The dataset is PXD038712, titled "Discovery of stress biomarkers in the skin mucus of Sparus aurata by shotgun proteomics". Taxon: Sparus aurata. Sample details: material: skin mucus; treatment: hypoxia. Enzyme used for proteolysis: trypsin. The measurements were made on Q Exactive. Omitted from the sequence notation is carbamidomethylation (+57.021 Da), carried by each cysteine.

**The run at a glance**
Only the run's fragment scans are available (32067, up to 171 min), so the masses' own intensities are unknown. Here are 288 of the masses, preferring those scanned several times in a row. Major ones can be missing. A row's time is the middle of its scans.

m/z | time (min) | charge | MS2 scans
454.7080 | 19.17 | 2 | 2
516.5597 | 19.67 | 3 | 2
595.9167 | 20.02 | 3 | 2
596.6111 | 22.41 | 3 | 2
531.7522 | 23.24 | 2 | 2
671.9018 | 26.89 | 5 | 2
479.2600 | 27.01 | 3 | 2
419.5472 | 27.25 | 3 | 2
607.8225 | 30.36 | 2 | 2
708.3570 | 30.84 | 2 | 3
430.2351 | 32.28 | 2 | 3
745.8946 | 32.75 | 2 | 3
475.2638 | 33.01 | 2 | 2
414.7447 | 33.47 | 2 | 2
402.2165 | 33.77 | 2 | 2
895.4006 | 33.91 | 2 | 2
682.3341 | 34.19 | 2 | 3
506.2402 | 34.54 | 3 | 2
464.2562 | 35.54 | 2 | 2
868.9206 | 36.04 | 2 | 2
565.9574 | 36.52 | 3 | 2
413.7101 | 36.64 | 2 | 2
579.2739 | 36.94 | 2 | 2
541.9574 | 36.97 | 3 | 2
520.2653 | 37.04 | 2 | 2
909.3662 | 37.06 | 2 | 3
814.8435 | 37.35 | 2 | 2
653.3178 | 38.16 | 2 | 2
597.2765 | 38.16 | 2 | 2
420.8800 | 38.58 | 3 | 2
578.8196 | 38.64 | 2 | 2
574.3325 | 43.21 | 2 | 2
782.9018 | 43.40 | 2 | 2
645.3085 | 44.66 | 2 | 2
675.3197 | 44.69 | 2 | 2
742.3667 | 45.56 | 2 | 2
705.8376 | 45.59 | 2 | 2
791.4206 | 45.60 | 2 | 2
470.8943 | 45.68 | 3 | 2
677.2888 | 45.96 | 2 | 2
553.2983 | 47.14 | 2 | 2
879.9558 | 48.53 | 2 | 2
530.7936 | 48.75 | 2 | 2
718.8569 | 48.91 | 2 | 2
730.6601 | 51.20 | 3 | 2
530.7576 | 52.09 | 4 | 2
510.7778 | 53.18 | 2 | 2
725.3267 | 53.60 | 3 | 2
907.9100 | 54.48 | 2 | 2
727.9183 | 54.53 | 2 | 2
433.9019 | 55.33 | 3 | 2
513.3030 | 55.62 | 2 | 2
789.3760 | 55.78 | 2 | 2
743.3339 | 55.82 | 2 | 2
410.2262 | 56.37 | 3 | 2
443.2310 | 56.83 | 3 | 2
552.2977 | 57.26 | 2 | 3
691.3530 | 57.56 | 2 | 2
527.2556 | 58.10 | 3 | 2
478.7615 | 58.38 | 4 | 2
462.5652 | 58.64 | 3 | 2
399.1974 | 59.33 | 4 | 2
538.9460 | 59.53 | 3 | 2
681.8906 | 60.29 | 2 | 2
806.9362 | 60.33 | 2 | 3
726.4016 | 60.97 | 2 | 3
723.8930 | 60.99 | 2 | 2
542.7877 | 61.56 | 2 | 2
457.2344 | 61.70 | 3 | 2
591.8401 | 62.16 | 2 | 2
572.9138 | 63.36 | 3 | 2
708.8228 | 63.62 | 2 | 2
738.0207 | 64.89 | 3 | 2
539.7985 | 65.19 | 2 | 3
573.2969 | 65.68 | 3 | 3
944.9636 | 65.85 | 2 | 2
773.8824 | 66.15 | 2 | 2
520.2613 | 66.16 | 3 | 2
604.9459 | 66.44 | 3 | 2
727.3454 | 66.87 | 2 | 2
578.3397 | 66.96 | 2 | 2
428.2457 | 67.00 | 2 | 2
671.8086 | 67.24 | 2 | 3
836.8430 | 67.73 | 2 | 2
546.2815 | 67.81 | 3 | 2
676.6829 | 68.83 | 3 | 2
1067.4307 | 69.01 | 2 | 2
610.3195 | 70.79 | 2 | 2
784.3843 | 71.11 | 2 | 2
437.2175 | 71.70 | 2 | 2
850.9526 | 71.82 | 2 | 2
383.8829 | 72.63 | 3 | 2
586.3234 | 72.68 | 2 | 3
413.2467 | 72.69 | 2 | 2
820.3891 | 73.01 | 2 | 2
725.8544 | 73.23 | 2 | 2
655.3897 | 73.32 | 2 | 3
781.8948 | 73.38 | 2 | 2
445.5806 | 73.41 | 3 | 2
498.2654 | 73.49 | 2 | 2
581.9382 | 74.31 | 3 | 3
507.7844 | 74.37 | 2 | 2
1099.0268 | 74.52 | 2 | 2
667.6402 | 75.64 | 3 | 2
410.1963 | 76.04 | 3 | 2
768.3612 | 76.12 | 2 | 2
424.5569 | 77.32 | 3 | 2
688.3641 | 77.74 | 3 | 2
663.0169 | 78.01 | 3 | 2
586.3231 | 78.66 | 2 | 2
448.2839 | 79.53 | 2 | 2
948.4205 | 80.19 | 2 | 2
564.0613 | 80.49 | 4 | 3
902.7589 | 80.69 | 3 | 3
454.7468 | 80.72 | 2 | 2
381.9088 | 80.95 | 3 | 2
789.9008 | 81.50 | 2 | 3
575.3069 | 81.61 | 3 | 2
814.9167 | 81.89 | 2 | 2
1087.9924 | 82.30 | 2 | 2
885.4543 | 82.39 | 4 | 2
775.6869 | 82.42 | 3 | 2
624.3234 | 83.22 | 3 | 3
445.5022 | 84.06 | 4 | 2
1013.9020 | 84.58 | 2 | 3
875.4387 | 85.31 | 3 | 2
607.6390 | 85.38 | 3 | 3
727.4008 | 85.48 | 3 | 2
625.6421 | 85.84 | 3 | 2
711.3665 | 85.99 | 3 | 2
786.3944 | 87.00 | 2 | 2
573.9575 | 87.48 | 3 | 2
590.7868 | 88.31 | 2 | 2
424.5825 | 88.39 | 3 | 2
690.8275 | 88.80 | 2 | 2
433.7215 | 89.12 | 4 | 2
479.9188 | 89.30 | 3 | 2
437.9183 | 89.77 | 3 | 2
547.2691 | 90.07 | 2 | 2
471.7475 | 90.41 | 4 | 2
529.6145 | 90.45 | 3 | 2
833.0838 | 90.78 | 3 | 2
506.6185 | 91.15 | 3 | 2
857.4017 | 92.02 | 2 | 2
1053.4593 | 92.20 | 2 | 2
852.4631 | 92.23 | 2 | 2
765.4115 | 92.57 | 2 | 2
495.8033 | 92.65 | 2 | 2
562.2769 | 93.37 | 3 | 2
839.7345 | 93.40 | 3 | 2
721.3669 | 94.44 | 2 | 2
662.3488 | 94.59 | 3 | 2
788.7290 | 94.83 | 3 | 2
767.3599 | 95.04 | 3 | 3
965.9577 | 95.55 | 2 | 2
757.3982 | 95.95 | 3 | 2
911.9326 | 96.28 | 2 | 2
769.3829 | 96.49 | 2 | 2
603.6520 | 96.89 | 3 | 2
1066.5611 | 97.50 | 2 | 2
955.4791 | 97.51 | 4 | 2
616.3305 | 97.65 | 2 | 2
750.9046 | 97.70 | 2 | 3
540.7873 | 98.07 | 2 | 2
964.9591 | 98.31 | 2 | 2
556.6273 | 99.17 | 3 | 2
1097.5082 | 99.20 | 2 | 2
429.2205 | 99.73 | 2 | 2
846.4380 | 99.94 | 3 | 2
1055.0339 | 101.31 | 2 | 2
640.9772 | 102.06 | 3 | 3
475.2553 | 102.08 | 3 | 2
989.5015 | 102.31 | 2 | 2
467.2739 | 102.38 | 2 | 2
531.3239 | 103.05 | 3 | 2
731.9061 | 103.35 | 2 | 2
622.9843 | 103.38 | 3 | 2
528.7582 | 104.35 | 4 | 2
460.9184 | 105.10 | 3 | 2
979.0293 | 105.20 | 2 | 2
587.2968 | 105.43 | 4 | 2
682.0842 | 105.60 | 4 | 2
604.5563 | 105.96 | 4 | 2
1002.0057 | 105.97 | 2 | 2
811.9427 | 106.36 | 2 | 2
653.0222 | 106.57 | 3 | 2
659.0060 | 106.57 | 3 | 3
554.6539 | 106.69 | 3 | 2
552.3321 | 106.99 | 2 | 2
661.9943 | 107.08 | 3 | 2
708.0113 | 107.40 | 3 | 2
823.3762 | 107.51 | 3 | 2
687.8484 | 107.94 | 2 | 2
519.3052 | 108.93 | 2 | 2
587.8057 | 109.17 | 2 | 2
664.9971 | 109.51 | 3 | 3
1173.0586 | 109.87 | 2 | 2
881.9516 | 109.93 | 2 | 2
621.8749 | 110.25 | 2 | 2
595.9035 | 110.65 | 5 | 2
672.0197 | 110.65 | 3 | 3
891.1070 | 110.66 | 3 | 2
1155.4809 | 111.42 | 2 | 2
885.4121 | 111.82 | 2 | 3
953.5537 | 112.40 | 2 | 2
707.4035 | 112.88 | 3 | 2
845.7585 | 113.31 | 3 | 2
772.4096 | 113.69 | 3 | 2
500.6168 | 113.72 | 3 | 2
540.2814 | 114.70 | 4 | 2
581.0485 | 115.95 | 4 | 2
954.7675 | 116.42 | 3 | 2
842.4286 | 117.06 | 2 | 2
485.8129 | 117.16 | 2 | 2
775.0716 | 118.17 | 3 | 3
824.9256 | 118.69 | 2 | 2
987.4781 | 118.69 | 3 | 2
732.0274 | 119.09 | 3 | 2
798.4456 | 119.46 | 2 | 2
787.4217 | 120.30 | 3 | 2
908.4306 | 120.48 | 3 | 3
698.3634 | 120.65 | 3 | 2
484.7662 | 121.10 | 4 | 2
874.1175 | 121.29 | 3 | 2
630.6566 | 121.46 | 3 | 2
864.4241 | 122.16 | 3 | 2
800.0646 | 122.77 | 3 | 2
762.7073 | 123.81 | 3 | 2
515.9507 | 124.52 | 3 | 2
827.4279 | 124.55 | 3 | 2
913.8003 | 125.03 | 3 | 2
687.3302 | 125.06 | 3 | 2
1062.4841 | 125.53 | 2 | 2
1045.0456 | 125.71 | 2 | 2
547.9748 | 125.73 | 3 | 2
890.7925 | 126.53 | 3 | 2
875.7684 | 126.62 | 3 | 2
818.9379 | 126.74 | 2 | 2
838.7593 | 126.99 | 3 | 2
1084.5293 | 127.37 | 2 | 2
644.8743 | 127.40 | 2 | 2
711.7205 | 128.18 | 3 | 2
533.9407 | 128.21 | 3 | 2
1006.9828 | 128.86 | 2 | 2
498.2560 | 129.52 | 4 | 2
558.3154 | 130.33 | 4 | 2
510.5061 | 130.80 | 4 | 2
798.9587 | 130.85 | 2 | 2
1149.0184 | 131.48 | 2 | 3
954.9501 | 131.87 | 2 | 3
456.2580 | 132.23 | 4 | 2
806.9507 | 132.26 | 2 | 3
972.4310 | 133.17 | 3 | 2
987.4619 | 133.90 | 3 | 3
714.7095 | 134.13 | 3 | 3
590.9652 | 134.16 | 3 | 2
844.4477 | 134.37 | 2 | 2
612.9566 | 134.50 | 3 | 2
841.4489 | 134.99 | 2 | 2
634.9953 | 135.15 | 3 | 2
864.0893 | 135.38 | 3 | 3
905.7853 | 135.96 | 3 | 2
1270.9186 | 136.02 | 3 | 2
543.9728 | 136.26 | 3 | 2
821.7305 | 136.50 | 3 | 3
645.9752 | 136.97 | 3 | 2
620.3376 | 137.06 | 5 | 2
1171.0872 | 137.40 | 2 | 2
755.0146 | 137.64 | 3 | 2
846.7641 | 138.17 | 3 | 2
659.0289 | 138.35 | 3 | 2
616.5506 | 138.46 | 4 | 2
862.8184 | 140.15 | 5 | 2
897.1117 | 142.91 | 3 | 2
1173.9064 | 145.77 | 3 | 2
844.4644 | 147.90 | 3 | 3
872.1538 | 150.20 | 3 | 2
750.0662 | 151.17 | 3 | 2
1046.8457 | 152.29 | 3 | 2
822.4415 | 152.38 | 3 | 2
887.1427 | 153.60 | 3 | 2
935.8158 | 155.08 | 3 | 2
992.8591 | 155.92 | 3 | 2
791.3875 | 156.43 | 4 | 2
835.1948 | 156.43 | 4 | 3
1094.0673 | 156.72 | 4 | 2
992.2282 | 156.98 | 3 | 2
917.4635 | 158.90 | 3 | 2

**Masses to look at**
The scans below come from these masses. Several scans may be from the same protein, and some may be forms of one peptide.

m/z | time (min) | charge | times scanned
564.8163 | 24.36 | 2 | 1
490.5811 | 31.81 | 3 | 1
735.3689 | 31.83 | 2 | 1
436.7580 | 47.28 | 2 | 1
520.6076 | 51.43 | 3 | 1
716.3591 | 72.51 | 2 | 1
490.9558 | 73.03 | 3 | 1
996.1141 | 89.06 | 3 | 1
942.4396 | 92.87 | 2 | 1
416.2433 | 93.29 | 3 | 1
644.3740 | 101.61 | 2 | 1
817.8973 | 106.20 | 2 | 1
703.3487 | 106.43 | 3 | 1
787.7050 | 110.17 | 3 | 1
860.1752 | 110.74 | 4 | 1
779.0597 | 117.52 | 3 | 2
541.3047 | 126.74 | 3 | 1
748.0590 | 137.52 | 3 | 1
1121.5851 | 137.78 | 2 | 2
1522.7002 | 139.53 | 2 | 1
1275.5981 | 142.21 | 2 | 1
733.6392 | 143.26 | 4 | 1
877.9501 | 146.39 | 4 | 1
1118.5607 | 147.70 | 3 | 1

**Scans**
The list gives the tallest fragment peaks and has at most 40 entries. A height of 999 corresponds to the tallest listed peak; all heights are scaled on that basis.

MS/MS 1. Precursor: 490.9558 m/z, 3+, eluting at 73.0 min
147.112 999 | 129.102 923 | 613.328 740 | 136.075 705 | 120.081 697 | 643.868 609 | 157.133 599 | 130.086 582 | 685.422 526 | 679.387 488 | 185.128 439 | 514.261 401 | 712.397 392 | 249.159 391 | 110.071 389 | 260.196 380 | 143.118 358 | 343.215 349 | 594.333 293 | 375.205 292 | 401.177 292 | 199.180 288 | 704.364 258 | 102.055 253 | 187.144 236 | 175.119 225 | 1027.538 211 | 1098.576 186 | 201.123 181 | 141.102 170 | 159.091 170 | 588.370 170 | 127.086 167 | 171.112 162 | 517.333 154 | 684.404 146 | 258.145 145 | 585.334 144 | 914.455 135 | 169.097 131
Interpreted peaks: y1+ (147.112), y2+ (260.196), y3++ (187.144), y10++ (594.333), y11++ (643.868), y12++ (679.387), b2+ (185.128), b10+ (1098.576), y1-H2O+ (129.102), y1-NH3+ (130.086), y10-H2O++ (585.334), a2+ (157.133), imm(E) (102.055)
Matches:
  LAVEETRGELLLK: almost certain, 99%

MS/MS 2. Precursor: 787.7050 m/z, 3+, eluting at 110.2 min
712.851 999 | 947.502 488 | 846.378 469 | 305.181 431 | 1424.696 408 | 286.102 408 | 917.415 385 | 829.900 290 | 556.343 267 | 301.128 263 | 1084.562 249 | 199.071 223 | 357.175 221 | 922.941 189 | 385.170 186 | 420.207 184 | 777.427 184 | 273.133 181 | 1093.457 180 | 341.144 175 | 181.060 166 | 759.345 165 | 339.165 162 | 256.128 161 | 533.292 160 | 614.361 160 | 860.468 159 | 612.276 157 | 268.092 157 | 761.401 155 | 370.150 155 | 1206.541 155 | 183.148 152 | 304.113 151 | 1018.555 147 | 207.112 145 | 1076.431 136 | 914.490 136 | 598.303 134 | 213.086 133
Interpreted peaks: y3+ (305.181), y4+ (420.207), y5+ (533.292), y7+ (761.401), y8+ (860.468), y9+ (947.502), y10+ (1084.562), y13+ (1424.696), y13++ (712.851), y15++ (829.900), y16++ (922.941), b3+ (304.113), y11-NH3++ (598.303), b2-H2O+ (199.071), b3-H2O+ (286.102), b4-H2O+ (385.170), internal-PD (213.086), internal-NW-CO (273.133), internal-NW (301.128), internal-PDQ (341.144)
Matches:
  ESSVNWSFPDQHSVEVLDGTK: almost certain, 99%

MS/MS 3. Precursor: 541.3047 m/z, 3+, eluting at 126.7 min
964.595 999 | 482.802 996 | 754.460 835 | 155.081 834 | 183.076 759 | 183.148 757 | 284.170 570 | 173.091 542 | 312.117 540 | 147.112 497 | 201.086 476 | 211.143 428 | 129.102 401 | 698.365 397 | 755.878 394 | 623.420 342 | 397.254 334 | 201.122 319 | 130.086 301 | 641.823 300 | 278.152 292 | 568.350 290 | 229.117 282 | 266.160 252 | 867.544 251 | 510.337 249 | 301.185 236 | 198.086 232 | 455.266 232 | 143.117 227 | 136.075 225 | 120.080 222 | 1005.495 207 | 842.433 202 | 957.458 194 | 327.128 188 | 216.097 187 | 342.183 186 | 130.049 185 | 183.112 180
Interpreted peaks: y1+ (147.112), y2+ (284.170), y3+ (397.254), y4+ (510.337), y5+ (623.420), y6+ (754.460), y7+ (867.544), y8+ (964.595), y8++ (482.802), b2+ (201.086), y1-H2O+ (129.102), y1-NH3+ (130.086), y2-H2O+ (266.160), b2-H2O+ (183.076), b3-H2O+ (312.117), a2+ (173.091), internal-LP-CO (183.148), internal-ASG-H2O (198.086), internal-LP (211.143), internal-ASG (216.097), internal-PIM (342.183), internal-LPIM (455.266), internal-PIMLI (568.350)
Matches:
  EAEASGLPIMLIIHK: almost certain, 99%

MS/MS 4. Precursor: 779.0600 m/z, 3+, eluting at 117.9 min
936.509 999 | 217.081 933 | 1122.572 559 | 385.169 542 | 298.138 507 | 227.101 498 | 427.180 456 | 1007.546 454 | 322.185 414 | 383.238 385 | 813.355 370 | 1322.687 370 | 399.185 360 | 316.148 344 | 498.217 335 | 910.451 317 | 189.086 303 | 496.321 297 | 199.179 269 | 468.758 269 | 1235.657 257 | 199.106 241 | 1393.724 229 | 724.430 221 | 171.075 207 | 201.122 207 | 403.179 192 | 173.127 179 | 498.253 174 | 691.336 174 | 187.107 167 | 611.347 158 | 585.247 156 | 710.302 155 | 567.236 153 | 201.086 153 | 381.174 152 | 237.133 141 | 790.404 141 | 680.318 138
Interpreted peaks: y3+ (383.238), y4+ (496.321), y5+ (611.347), y6+ (724.430), y8+ (936.509), y8++ (468.758), y9+ (1007.546), y10+ (1122.572), y11+ (1235.657), y12+ (1322.687), y13+ (1393.724), y17++ (910.451), b2+ (217.081), b3+ (316.148), b4+ (403.179), b3-H2O+ (298.138), b4-H2O+ (385.169), b5-H2O+ (498.253), a2+ (189.086), internal-SL-CO (173.127), internal-VS (187.107), internal-PE-CO (199.106), internal-EA (201.086), internal-SL (201.122), internal-PE (227.101), internal-HV (237.133), internal-PEAE (427.180), internal-PEAEA (498.217), internal-PEAEAS (585.247), internal-PDIDIH (691.336)
Matches:
  TDVSLPEAEASLDAPDIDIHVK: almost certain, 99%

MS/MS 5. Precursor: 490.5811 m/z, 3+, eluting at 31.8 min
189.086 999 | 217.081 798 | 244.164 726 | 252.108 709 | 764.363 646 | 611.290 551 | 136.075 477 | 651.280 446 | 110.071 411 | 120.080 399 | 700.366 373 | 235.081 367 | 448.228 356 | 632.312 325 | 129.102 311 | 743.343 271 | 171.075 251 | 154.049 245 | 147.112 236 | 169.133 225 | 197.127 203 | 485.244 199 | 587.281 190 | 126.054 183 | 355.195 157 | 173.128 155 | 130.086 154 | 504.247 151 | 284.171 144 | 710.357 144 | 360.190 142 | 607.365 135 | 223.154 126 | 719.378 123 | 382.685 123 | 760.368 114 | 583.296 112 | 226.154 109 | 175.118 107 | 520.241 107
Interpreted peaks: y1+ (147.112), y2+ (284.171), y4+ (485.244), y5+ (632.312), y6+ (760.368), b2+ (252.108), b4+ (448.228), b5+ (611.290), b6+ (710.357), y1-H2O+ (129.102), y1-NH3+ (130.086), y6-NH3+ (743.343), b2-NH3+ (235.081), a5+ (583.296), internal-PV-CO (169.133), internal-PV (197.127), internal-PVY (360.190), imm(H) (110.071), imm(F) (120.080), imm(Y) (136.075)
Matches:
  NHPVYVQFSNHK: almost certain, 99%

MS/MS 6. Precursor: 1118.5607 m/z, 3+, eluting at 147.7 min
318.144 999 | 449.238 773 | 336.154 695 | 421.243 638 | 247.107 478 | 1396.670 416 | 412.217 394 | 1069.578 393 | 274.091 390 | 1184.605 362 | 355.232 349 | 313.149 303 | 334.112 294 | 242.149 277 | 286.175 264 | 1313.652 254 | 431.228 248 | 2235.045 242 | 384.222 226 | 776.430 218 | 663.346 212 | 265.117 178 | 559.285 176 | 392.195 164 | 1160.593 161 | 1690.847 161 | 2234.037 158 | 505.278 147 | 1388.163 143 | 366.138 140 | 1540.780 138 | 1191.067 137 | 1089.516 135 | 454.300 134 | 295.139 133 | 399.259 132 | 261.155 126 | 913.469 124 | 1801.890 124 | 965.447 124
Interpreted peaks: y2+ (261.155), y3+ (392.195), y4+ (505.278), y6+ (663.346), y7+ (776.430), y10+ (1069.578), y11+ (1184.605), y12+ (1313.652), y14+ (1540.780), y16+ (1801.890), y20+ (2234.037), y21++ (1191.067), y25++ (1396.670), b2+ (265.117), b3+ (336.154), b4+ (449.238), y5-NH3+ (559.285), y25-NH3++ (1388.163), b2-H2O+ (247.107), b3-H2O+ (318.144), b4-H2O+ (431.228), b11-NH3+ (1160.593), a4+ (421.243), internal-TAI (286.175), internal-PTN-H2O (295.139), internal-PTN (313.149), internal-TAII (399.259), internal-PTNV (412.217), y20+ iso1 (2235.045)
Matches:
  YTAIIPTNVFGPYDNFNIEN[Deamidated]GHVLSALMNK: almost certain, 99%

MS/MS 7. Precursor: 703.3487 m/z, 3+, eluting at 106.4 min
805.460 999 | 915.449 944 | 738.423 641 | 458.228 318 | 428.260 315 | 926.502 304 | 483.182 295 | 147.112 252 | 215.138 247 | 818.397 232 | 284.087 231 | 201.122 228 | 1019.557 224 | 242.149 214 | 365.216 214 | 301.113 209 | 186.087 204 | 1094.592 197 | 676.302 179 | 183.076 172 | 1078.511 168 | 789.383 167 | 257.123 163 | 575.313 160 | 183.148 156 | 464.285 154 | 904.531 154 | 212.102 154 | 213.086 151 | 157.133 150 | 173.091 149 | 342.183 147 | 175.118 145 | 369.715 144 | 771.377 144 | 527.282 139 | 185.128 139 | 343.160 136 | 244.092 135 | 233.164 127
Interpreted peaks: y1+ (147.112), y6+ (575.313), y9+ (818.397), y10+ (915.449), y10++ (458.228), y11+ (1078.511), b6+ (676.302), b7+ (789.383), y2-NH3+ (201.122), b7-H2O+ (771.377), internal-DGA (244.092)
Matches:
  NSQFQALLQYPDGASAQAAK: highly likely, 90%
Probably mixed in: EAGQDVPMIVFAK/2 at m/z 702.86, with y3+ (365.216), y4+ (464.285), y7+ (805.460), y8+ (904.531), y9+ (1019.557)

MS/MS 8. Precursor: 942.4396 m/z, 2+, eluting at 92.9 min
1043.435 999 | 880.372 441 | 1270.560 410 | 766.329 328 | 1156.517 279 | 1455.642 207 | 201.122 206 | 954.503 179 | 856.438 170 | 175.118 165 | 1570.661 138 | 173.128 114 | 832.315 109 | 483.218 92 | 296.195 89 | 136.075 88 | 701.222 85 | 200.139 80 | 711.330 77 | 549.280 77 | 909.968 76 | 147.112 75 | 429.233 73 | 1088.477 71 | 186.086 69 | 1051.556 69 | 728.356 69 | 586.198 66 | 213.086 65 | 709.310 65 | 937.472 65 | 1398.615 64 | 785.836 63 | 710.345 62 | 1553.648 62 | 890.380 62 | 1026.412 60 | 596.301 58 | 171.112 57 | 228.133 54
Interpreted peaks: y1+ (175.118), y4+ (549.280), y5+ (709.310), y6+ (766.329), y7+ (880.372), y8+ (1043.435), y9+ (1156.517), y10+ (1270.560), y11+ (1398.615), y12+ (1455.642), y13+ (1570.661), y13++ (785.836), b2+ (201.122), b4+ (429.233), b7+ (728.356), y8-NH3+ (1026.412), y13-NH3+ (1553.648), b3-H2O+ (296.195), b6-H2O+ (596.301), b7-H2O+ (710.345), b7-NH3+ (711.330), a2+ (173.128), internal-GQ (186.086), internal-NI-CO (200.139), internal-NI (228.133), imm(Y) (136.075)
Matches:
  LSLDGQNIYNGCCTLR: almost certain, 99%

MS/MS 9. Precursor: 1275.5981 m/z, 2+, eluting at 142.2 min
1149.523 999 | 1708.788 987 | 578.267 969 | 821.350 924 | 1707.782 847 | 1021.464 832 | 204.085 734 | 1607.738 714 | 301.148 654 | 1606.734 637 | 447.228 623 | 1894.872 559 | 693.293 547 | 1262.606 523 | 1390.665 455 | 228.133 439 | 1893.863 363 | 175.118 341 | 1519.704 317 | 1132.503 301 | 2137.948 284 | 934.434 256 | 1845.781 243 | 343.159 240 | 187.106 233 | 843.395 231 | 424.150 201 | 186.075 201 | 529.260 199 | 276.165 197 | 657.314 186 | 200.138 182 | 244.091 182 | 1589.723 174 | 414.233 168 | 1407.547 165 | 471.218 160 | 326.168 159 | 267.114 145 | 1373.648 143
Interpreted peaks: y1+ (175.118), y2+ (276.165), y4+ (447.228), y5+ (578.267), y6+ (693.293), y7+ (821.350), y8+ (934.434), y9+ (1021.464), y10+ (1149.523), y11+ (1262.606), y12+ (1390.665), y13+ (1519.704), y14+ (1606.734), y15+ (1707.782), y16+ (1893.863), b2+ (187.106), b3+ (301.148), b4+ (414.233), b5+ (529.260), b6+ (657.314), b7+ (843.395), y10-NH3+ (1132.503), y12-NH3+ (1373.648), y14-NH3+ (1589.723), internal-NL-CO (200.138), internal-NL (228.133), internal-DQ (244.091), internal-NLD (343.159), internal-NLDQ (471.218), y14+ iso1 (1607.738), y15+ iso1 (1708.788), y16+ iso1 (1894.872)
Matches:
  SVNLDQWTSEQIQSIQDMGNTR: almost certain, 99%

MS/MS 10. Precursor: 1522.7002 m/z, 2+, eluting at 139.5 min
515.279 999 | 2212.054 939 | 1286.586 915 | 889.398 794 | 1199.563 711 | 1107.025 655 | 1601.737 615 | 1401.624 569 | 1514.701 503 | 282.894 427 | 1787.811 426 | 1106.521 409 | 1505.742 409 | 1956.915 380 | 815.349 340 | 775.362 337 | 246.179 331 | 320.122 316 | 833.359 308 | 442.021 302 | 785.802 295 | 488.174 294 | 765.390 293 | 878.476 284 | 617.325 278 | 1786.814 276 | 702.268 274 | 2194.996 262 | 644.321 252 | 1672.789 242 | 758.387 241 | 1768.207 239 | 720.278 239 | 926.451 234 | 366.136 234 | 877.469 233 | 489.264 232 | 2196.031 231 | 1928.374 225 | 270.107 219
Interpreted peaks: y2+ (246.179), y5+ (515.279), y6+ (644.321), y7+ (775.362), y8+ (889.398), y11+ (1199.563), y12+ (1286.586), y13+ (1401.624), y14+ (1514.701), y15+ (1601.737), y16+ (1672.789), y17+ (1786.814), y19+ (1956.915), y22+ (2212.054), y22++ (1106.521), b7+ (720.278), b8+ (833.359), y22-NH3+ (2194.996), b5-H2O+ (488.174), b7-H2O+ (702.268), b8-H2O+ (815.349), internal-GPD (270.107), internal-GFD (320.122), y22++ iso1 (1107.025), y17+ iso1 (1787.811)
Matches:
  GEGFDVDLPSAGLNASIDSPNVNMEGPDVK: highly likely, 90%

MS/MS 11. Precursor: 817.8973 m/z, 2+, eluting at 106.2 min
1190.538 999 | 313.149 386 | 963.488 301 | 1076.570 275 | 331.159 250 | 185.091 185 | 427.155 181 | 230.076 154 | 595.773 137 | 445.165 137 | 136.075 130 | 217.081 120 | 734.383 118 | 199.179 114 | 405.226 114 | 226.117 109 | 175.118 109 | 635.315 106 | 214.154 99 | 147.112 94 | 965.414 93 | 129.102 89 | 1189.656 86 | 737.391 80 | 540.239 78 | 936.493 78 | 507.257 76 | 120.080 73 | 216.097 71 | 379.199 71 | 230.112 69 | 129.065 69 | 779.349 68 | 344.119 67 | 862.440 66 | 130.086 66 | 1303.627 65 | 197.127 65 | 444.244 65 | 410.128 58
Interpreted peaks: -
Matches: unassigned
Part of the spectrum fits: DNNTLLTQVQQTMK/2 at m/z 817.42, with y1+ (147.112), b2+ (230.076), b3+ (344.119), y3+ (379.199), b4+ (445.165), y4+ (507.257), y5+ (635.315), y6+ (734.383), y7+ (862.440), y8+ (963.488), y9+ (1076.570), y10+ (1189.656)

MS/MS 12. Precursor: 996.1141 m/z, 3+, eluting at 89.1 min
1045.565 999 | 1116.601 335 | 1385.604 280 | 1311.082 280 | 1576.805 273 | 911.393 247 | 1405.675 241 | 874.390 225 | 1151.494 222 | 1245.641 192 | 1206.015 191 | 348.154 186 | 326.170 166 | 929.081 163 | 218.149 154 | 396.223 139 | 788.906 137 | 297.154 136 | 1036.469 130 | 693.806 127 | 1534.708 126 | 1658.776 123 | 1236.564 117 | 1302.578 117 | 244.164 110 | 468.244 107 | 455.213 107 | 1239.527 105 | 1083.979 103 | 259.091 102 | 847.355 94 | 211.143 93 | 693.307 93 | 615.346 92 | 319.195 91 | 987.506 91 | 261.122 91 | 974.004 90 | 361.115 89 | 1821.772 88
Interpreted peaks: y2+ (218.149), y4+ (468.244), y9+ (1036.469), y10+ (1151.494), y12+ (1385.604), y12++ (693.307), y16+ (1821.772), y16++ (911.393), y19++ (1083.979), y21++ (1206.015), y23++ (1311.082), y23+++ (874.390), b3-H2O+ (348.154), internal-PID (326.170), internal-PIDE (455.213), y12++ iso1 (693.806)
Matches:
  TTYPIDETMIHNGQPHDSNFGYSYAK: highly likely, 90%
Probably mixed in: SLEEECEAPLCTAALTAK/2 at m/z 996.96, with y3+ (319.195), y10+ (1045.565), y11+ (1116.601), y12+ (1245.641), y13+ (1405.675), y14+ (1534.708)

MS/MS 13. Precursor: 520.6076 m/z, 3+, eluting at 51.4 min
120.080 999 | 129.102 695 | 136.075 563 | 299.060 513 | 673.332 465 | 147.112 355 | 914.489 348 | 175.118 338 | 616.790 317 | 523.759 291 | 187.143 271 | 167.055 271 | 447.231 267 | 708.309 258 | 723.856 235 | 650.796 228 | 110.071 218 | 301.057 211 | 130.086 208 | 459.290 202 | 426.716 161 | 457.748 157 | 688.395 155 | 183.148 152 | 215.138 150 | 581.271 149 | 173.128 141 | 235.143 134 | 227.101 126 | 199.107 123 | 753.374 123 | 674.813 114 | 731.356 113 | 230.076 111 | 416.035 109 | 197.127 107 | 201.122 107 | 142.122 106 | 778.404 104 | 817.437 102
Interpreted peaks: y1+ (147.112), y4+ (459.290), y7+ (688.395), y8+ (817.437), y9+ (914.489), y9++ (457.748), y1-NH3+ (130.086), a2+ (129.102), imm(F) (120.080)
Matches:
  VGDNLFPEASAPSKK: highly likely, 90%

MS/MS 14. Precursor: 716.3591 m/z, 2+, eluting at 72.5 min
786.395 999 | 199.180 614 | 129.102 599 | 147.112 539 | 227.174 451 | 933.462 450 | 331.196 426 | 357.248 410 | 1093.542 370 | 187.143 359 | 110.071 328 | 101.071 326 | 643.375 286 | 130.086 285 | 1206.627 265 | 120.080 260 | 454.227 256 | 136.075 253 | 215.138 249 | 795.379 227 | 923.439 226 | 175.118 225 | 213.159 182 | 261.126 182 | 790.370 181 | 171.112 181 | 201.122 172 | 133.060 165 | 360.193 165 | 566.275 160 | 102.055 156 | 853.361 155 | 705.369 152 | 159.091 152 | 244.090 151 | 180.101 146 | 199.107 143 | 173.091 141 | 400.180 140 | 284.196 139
Against scan 13, this peptide measures about 128.10 Da lighter. Recurring here: that scan's y1+. Moved by the same mass: scan 13's y4+ to 331.196 (y3+ here), y9+ to 786.395 (y8+ here).
Interpreted peaks: y1+ (147.112), y3+ (331.196), y8+ (786.395), y9+ (933.462), y1-NH3+ (130.086), a2+ (129.102), internal-GDNL (400.180), imm(E) (102.055), imm(F) (120.080)
Matches:
  VGDNLFPEASAPSK: highly likely, 90%

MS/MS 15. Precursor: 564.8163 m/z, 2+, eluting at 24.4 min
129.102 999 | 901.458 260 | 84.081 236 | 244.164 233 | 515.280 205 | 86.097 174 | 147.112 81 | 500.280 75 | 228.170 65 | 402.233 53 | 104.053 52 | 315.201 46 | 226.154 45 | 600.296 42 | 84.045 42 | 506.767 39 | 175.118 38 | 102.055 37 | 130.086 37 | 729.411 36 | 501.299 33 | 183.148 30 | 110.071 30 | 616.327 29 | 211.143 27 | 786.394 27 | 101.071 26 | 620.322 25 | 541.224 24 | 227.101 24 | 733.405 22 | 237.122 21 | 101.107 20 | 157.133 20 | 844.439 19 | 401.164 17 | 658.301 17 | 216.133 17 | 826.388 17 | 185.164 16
Interpreted peaks: y1+ (147.112), y2+ (244.164), y3+ (315.201), y4+ (402.233), y5+ (501.299), y6+ (616.327), y7+ (729.411), y8+ (844.439), y9+ (901.458), y10++ (515.280), b2+ (228.170), y1-H2O+ (129.102), y1-NH3+ (130.086), y2-H2O+ (226.154), y10-NH3++ (506.767), b2-NH3+ (211.143), internal-GDID (401.164), imm(K-NH3) (84.081), imm(L/I) (86.097), imm(K) (101.107)
Matches:
  VKGDIDVSAPK: almost certain, 99%
Probably mixed in: KVEQDPEMLEESKK/3 at m/z 563.95, with b5+ (600.296), y5+ (620.322), y6+ (733.405), b7+ (826.388)

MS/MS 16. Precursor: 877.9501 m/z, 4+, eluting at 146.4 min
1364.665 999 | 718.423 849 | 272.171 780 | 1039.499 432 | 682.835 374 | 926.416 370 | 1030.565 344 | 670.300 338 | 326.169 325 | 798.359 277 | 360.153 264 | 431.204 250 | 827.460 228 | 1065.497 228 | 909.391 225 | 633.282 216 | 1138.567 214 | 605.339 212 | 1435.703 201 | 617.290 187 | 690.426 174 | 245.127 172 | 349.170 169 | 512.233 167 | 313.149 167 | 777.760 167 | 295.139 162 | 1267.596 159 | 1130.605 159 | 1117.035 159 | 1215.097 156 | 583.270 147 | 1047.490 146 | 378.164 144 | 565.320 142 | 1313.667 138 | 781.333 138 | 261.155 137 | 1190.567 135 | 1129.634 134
Interpreted peaks: y2+ (261.155), y20++ (1117.035), y21++ (1190.567), b5+ (605.339), b6+ (718.423), b9+ (1030.565), b10+ (1129.634), b10++ (565.320), a6+ (690.426), internal-PTN-H2O (295.139), internal-PTN (313.149)
Matches:
  RYTAIIPTNVFGPYDNFNIENGHVLSALMNK: about even, 60%

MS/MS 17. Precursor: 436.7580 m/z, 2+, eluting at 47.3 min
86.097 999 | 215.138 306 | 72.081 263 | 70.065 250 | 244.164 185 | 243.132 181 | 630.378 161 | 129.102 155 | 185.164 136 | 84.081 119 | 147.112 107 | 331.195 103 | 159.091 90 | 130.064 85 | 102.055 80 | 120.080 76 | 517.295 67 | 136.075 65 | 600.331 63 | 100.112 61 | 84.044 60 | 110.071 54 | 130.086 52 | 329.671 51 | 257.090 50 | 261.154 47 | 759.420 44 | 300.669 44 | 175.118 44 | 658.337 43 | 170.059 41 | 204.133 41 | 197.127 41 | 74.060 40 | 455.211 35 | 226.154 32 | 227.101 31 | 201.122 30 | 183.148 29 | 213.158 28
Interpreted peaks: y1+ (147.112), y2+ (244.164), y3+ (331.195), y5+ (517.295), y6+ (630.378), y7+ (759.420), b2+ (243.132), y1-H2O+ (129.102), y1-NH3+ (130.086), y2-H2O+ (226.154), a2+ (215.138), internal-LS (201.122), imm(P) (70.065), imm(V) (72.081), imm(E-H2O) (84.044), imm(K-NH3) (84.081), imm(L/I) (86.097), imm(E) (102.055)
Matches:
  LELSVSPK: almost certain, 99%

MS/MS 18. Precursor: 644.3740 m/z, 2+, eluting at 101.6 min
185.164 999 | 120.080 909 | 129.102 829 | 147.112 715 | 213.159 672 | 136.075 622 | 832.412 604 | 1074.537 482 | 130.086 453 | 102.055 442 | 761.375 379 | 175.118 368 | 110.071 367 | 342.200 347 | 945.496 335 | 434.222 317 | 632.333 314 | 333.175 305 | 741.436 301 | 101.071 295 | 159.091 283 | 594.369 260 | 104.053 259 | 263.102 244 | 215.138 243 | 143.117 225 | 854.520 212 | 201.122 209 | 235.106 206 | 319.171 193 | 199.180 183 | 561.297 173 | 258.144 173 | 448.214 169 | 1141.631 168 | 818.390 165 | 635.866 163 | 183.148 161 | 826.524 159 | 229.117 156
Interpreted peaks: y1+ (147.112), y3+ (333.175), y4+ (434.222), b5+ (594.369), b6+ (741.436), b7+ (854.520), b10+ (1141.631), y1-H2O+ (129.102), y1-NH3+ (130.086), y2-H2O+ (258.144), a7+ (826.524), imm(E) (102.055), imm(F) (120.080)
Matches:
  RLPLNFLTGEK: almost certain, 99%
Probably mixed in: LVELAEALESGR/2 at m/z 643.85, with y1+ (175.118), b2+ (213.159), y3+ (319.171), b3+ (342.200), y4+ (448.214), y5+ (561.297), y6+ (632.333), y7+ (761.375), y8+ (832.412), y9+ (945.496), y10+ (1074.537)

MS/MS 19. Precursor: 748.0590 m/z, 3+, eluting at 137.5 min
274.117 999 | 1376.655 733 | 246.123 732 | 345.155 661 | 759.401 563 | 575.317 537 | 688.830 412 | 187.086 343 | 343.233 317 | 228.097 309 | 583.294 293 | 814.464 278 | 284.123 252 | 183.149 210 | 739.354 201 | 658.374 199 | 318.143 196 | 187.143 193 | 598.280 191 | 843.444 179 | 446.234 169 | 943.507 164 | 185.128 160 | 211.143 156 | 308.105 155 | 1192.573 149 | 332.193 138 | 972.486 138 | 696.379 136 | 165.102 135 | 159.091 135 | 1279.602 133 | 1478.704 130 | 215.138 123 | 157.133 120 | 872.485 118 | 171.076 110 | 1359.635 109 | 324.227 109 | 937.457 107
Interpreted peaks: y3+ (343.233), y6+ (658.374), y8+ (814.464), y9+ (943.507)
Matches:
  GTDVNIAVPTVTMEGVSIDPVK: about even, 60%

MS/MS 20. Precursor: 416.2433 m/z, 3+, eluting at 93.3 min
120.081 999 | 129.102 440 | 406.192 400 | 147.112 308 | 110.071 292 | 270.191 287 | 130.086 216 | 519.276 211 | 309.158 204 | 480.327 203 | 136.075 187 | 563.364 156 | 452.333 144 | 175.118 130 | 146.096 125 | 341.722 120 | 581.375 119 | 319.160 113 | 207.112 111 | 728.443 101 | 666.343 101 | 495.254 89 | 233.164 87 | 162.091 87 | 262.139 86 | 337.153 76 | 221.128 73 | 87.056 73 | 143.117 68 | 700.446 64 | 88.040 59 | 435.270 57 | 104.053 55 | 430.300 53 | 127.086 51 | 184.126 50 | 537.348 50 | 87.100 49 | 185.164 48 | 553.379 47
Interpreted peaks: y1+ (147.112), y2+ (262.139), y3+ (319.160), y4+ (406.192), y5+ (519.276), y6+ (666.343), b2+ (270.191), b3++ (184.126), b4+ (480.327), b5+ (581.375), b6+ (728.443), y1-H2O+ (129.102), y1-NH3+ (130.086), b2-NH3++ (127.086), b3-H2O++ (175.118), b5-H2O+ (563.364), a4+ (452.333), a5+ (553.379), a6+ (700.446), imm(D) (88.040), imm(F) (120.081)
Matches:
  RLPLTFLSGDK: almost certain, 99%

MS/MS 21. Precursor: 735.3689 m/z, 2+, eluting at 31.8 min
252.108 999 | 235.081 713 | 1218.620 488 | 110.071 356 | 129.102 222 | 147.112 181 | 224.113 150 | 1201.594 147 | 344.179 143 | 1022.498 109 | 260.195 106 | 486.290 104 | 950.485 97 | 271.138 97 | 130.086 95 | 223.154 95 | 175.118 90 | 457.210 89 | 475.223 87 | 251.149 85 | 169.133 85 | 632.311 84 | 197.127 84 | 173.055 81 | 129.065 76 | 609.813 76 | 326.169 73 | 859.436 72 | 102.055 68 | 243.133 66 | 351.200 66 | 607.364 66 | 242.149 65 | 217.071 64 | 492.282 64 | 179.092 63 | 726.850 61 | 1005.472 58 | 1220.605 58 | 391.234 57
The same neutral mass as scan 5, in a different charge state and at about the same time. The peaks in common include that scan's b2+, y1+ and y5+.
Interpreted peaks: y1+ (147.112), y5+ (632.311), y7+ (859.436), y8+ (1022.498), y10+ (1218.620), y10++ (609.813), b2+ (252.108), y1-H2O+ (129.102), y1-NH3+ (130.086), y8-NH3+ (1005.472), y10-NH3+ (1201.594), b2-NH3+ (235.081), a2+ (224.113), prec-NH3++ (726.850), internal-PV-CO (169.133), internal-PV (197.127), imm(H) (110.071)
Matches:
  NHPVYVQFSNHK: highly likely, 90%

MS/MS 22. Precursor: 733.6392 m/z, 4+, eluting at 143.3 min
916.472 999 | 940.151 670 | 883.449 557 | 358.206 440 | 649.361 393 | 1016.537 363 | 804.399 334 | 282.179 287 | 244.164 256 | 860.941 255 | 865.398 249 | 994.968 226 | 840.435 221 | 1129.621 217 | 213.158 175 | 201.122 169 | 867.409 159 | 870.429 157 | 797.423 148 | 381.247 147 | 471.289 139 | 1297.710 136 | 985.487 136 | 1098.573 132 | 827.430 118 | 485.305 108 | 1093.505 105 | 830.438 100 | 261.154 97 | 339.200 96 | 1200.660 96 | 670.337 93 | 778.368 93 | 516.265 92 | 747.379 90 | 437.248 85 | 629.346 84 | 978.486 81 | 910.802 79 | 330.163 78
Interpreted peaks: y3+ (437.248), y7+ (867.409), y12++ (747.379), y13++ (804.399), y14++ (860.941), y20+++ (797.423), y21+++ (840.435), y22+++ (883.449), y23+++ (916.472), y24+++ (940.151), b9+ (985.487), b10+ (1098.573), internal-TEV (330.163)
Matches:
  LAVEETRGELLLNLERLDEATEVYR: almost certain, 99%

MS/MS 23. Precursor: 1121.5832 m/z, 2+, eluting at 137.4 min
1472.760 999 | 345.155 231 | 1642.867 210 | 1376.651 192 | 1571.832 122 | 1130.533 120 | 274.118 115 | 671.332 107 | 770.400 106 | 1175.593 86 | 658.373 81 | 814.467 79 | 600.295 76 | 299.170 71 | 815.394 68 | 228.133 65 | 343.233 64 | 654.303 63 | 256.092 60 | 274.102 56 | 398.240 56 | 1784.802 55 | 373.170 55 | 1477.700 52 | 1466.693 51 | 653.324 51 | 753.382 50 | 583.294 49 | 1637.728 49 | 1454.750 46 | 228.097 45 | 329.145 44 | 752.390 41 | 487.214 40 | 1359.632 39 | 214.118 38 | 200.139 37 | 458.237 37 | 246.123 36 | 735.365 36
Interpreted peaks: y3+ (343.233), y6+ (658.373), y8+ (814.467), y11+ (1175.593), y14+ (1472.760), y15+ (1571.832), y16+ (1642.867), b3+ (274.102), b4+ (373.170), b5+ (487.214), b6+ (600.295), b7+ (671.332), b8+ (770.400), y14-H2O+ (1454.750), b3-H2O+ (256.092), b7-H2O+ (653.324), b7-NH3+ (654.303), b8-H2O+ (752.390), b8-NH3+ (753.382), internal-NI-CO (200.139), internal-VN (214.118), internal-NI (228.133), internal-NIA (299.170), internal-DVN (329.145), internal-VNIA (398.240)
Matches:
  GTDVNIAVPTVTMEGVSIDPVK: highly likely, 90%

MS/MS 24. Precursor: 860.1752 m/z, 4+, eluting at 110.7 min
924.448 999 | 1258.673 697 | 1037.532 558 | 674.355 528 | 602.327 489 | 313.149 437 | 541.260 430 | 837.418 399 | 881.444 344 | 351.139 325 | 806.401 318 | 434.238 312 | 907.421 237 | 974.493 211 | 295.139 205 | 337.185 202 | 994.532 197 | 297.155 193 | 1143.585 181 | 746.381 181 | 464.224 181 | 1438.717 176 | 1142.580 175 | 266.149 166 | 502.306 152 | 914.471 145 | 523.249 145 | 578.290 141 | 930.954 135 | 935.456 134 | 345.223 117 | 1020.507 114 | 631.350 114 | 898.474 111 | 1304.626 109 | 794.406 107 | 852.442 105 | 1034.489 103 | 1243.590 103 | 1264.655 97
Interpreted peaks: -
Matches: unidentified

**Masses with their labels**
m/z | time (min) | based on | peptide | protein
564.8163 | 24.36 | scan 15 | VKGDIDVSAPK | AHNAK
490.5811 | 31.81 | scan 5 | NHPVYVQFSNHK | PTBP1
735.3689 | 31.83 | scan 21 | NHPVYVQFSNHK | PTBP1
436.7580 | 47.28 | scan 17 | LELSVSPK | AHNAK
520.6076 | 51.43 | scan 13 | VGDNLFPEASAPSKK | adar
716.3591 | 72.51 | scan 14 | VGDNLFPEASAPSK | adar
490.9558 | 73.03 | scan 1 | LAVEETRGELLLK | a variant or close relative of NAA15
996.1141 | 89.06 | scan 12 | TTYPIDETMIHNGQPHDSNFGYSYAK | GFUS
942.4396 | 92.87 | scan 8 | LSLDGQNIYNGCCTLR | PTBP1
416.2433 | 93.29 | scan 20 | RLPLTFLSGDK | NAA15
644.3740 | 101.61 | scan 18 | RLPLNFLTGEK | a variant or close relative of NAA15
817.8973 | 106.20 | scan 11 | no label | -
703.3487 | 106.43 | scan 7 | NSQFQALLQYPDGASAQAAK | PTBP1
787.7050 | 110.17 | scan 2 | ESSVNWSFPDQHSVEVLDGTK | adar
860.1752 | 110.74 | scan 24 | no label | -
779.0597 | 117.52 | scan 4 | TDVSLPEAEASLDAPDIDIHVK | AHNAK
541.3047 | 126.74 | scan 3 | EAEASGLPIMLIIHK | TXNDC12
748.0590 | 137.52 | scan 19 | GTDVNIAVPTVTMEGVSIDPVK (uncertain) | AHNAK, if the peptide is right
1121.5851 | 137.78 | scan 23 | GTDVNIAVPTVTMEGVSIDPVK | AHNAK
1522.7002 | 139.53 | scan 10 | GEGFDVDLPSAGLNASIDSPNVNMEGPDVK | AHNAK
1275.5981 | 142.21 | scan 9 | SVNLDQWTSEQIQSIQDMGNTR | SMAP1
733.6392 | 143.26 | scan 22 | LAVEETRGELLLNLERLDEATEVYR | NAA15
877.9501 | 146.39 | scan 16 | RYTAIIPTNVFGPYDNFNIENGHVLSALMNK (uncertain) | GFUS, if the peptide is right
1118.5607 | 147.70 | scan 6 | YTAIIPTNVFGPYDNFNIEN[Deamidated]GHVLSALMNK | GFUS

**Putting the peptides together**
- Scans 1, 18, 20 and 22: 4 peptides of N-alpha-acetyltransferase 15, NatA auxiliary subunit (NAA15, A0A671YSV6) or of its close relatives.
- Scans 2, 13 and 14: 3 peptides of Adenosine deaminase RNA specific (adar, A0A671WCS5). These scans cover residues 790-804 and 1246-1266 of its 1378 residues.
- Scans 4, 10, 15, 17 and 23: 5 peptides of AHNAK nucleoprotein (AHNAK, A0A671VWS5). These scans cover residues 5358-5368, 6085-6106, 6147-6168, 6235-6264 and 6574-6581 of its 6582 residues. Scan 19 may belong here too.
- Scans 5, 7, 8 and 21: 3 peptides of Polypyrimidine tract-binding protein 1 (PTBP1, A0A671UKX6). These scans cover residues 162-173 and 244-279 of its 581 residues.
- Scans 6 and 12: 2 peptides of GDP-L-fucose synthase (GFUS, A0A671VRG1). These scans cover residues 175-200 and 218-247 of its 374 residues. Scan 16 may belong here too.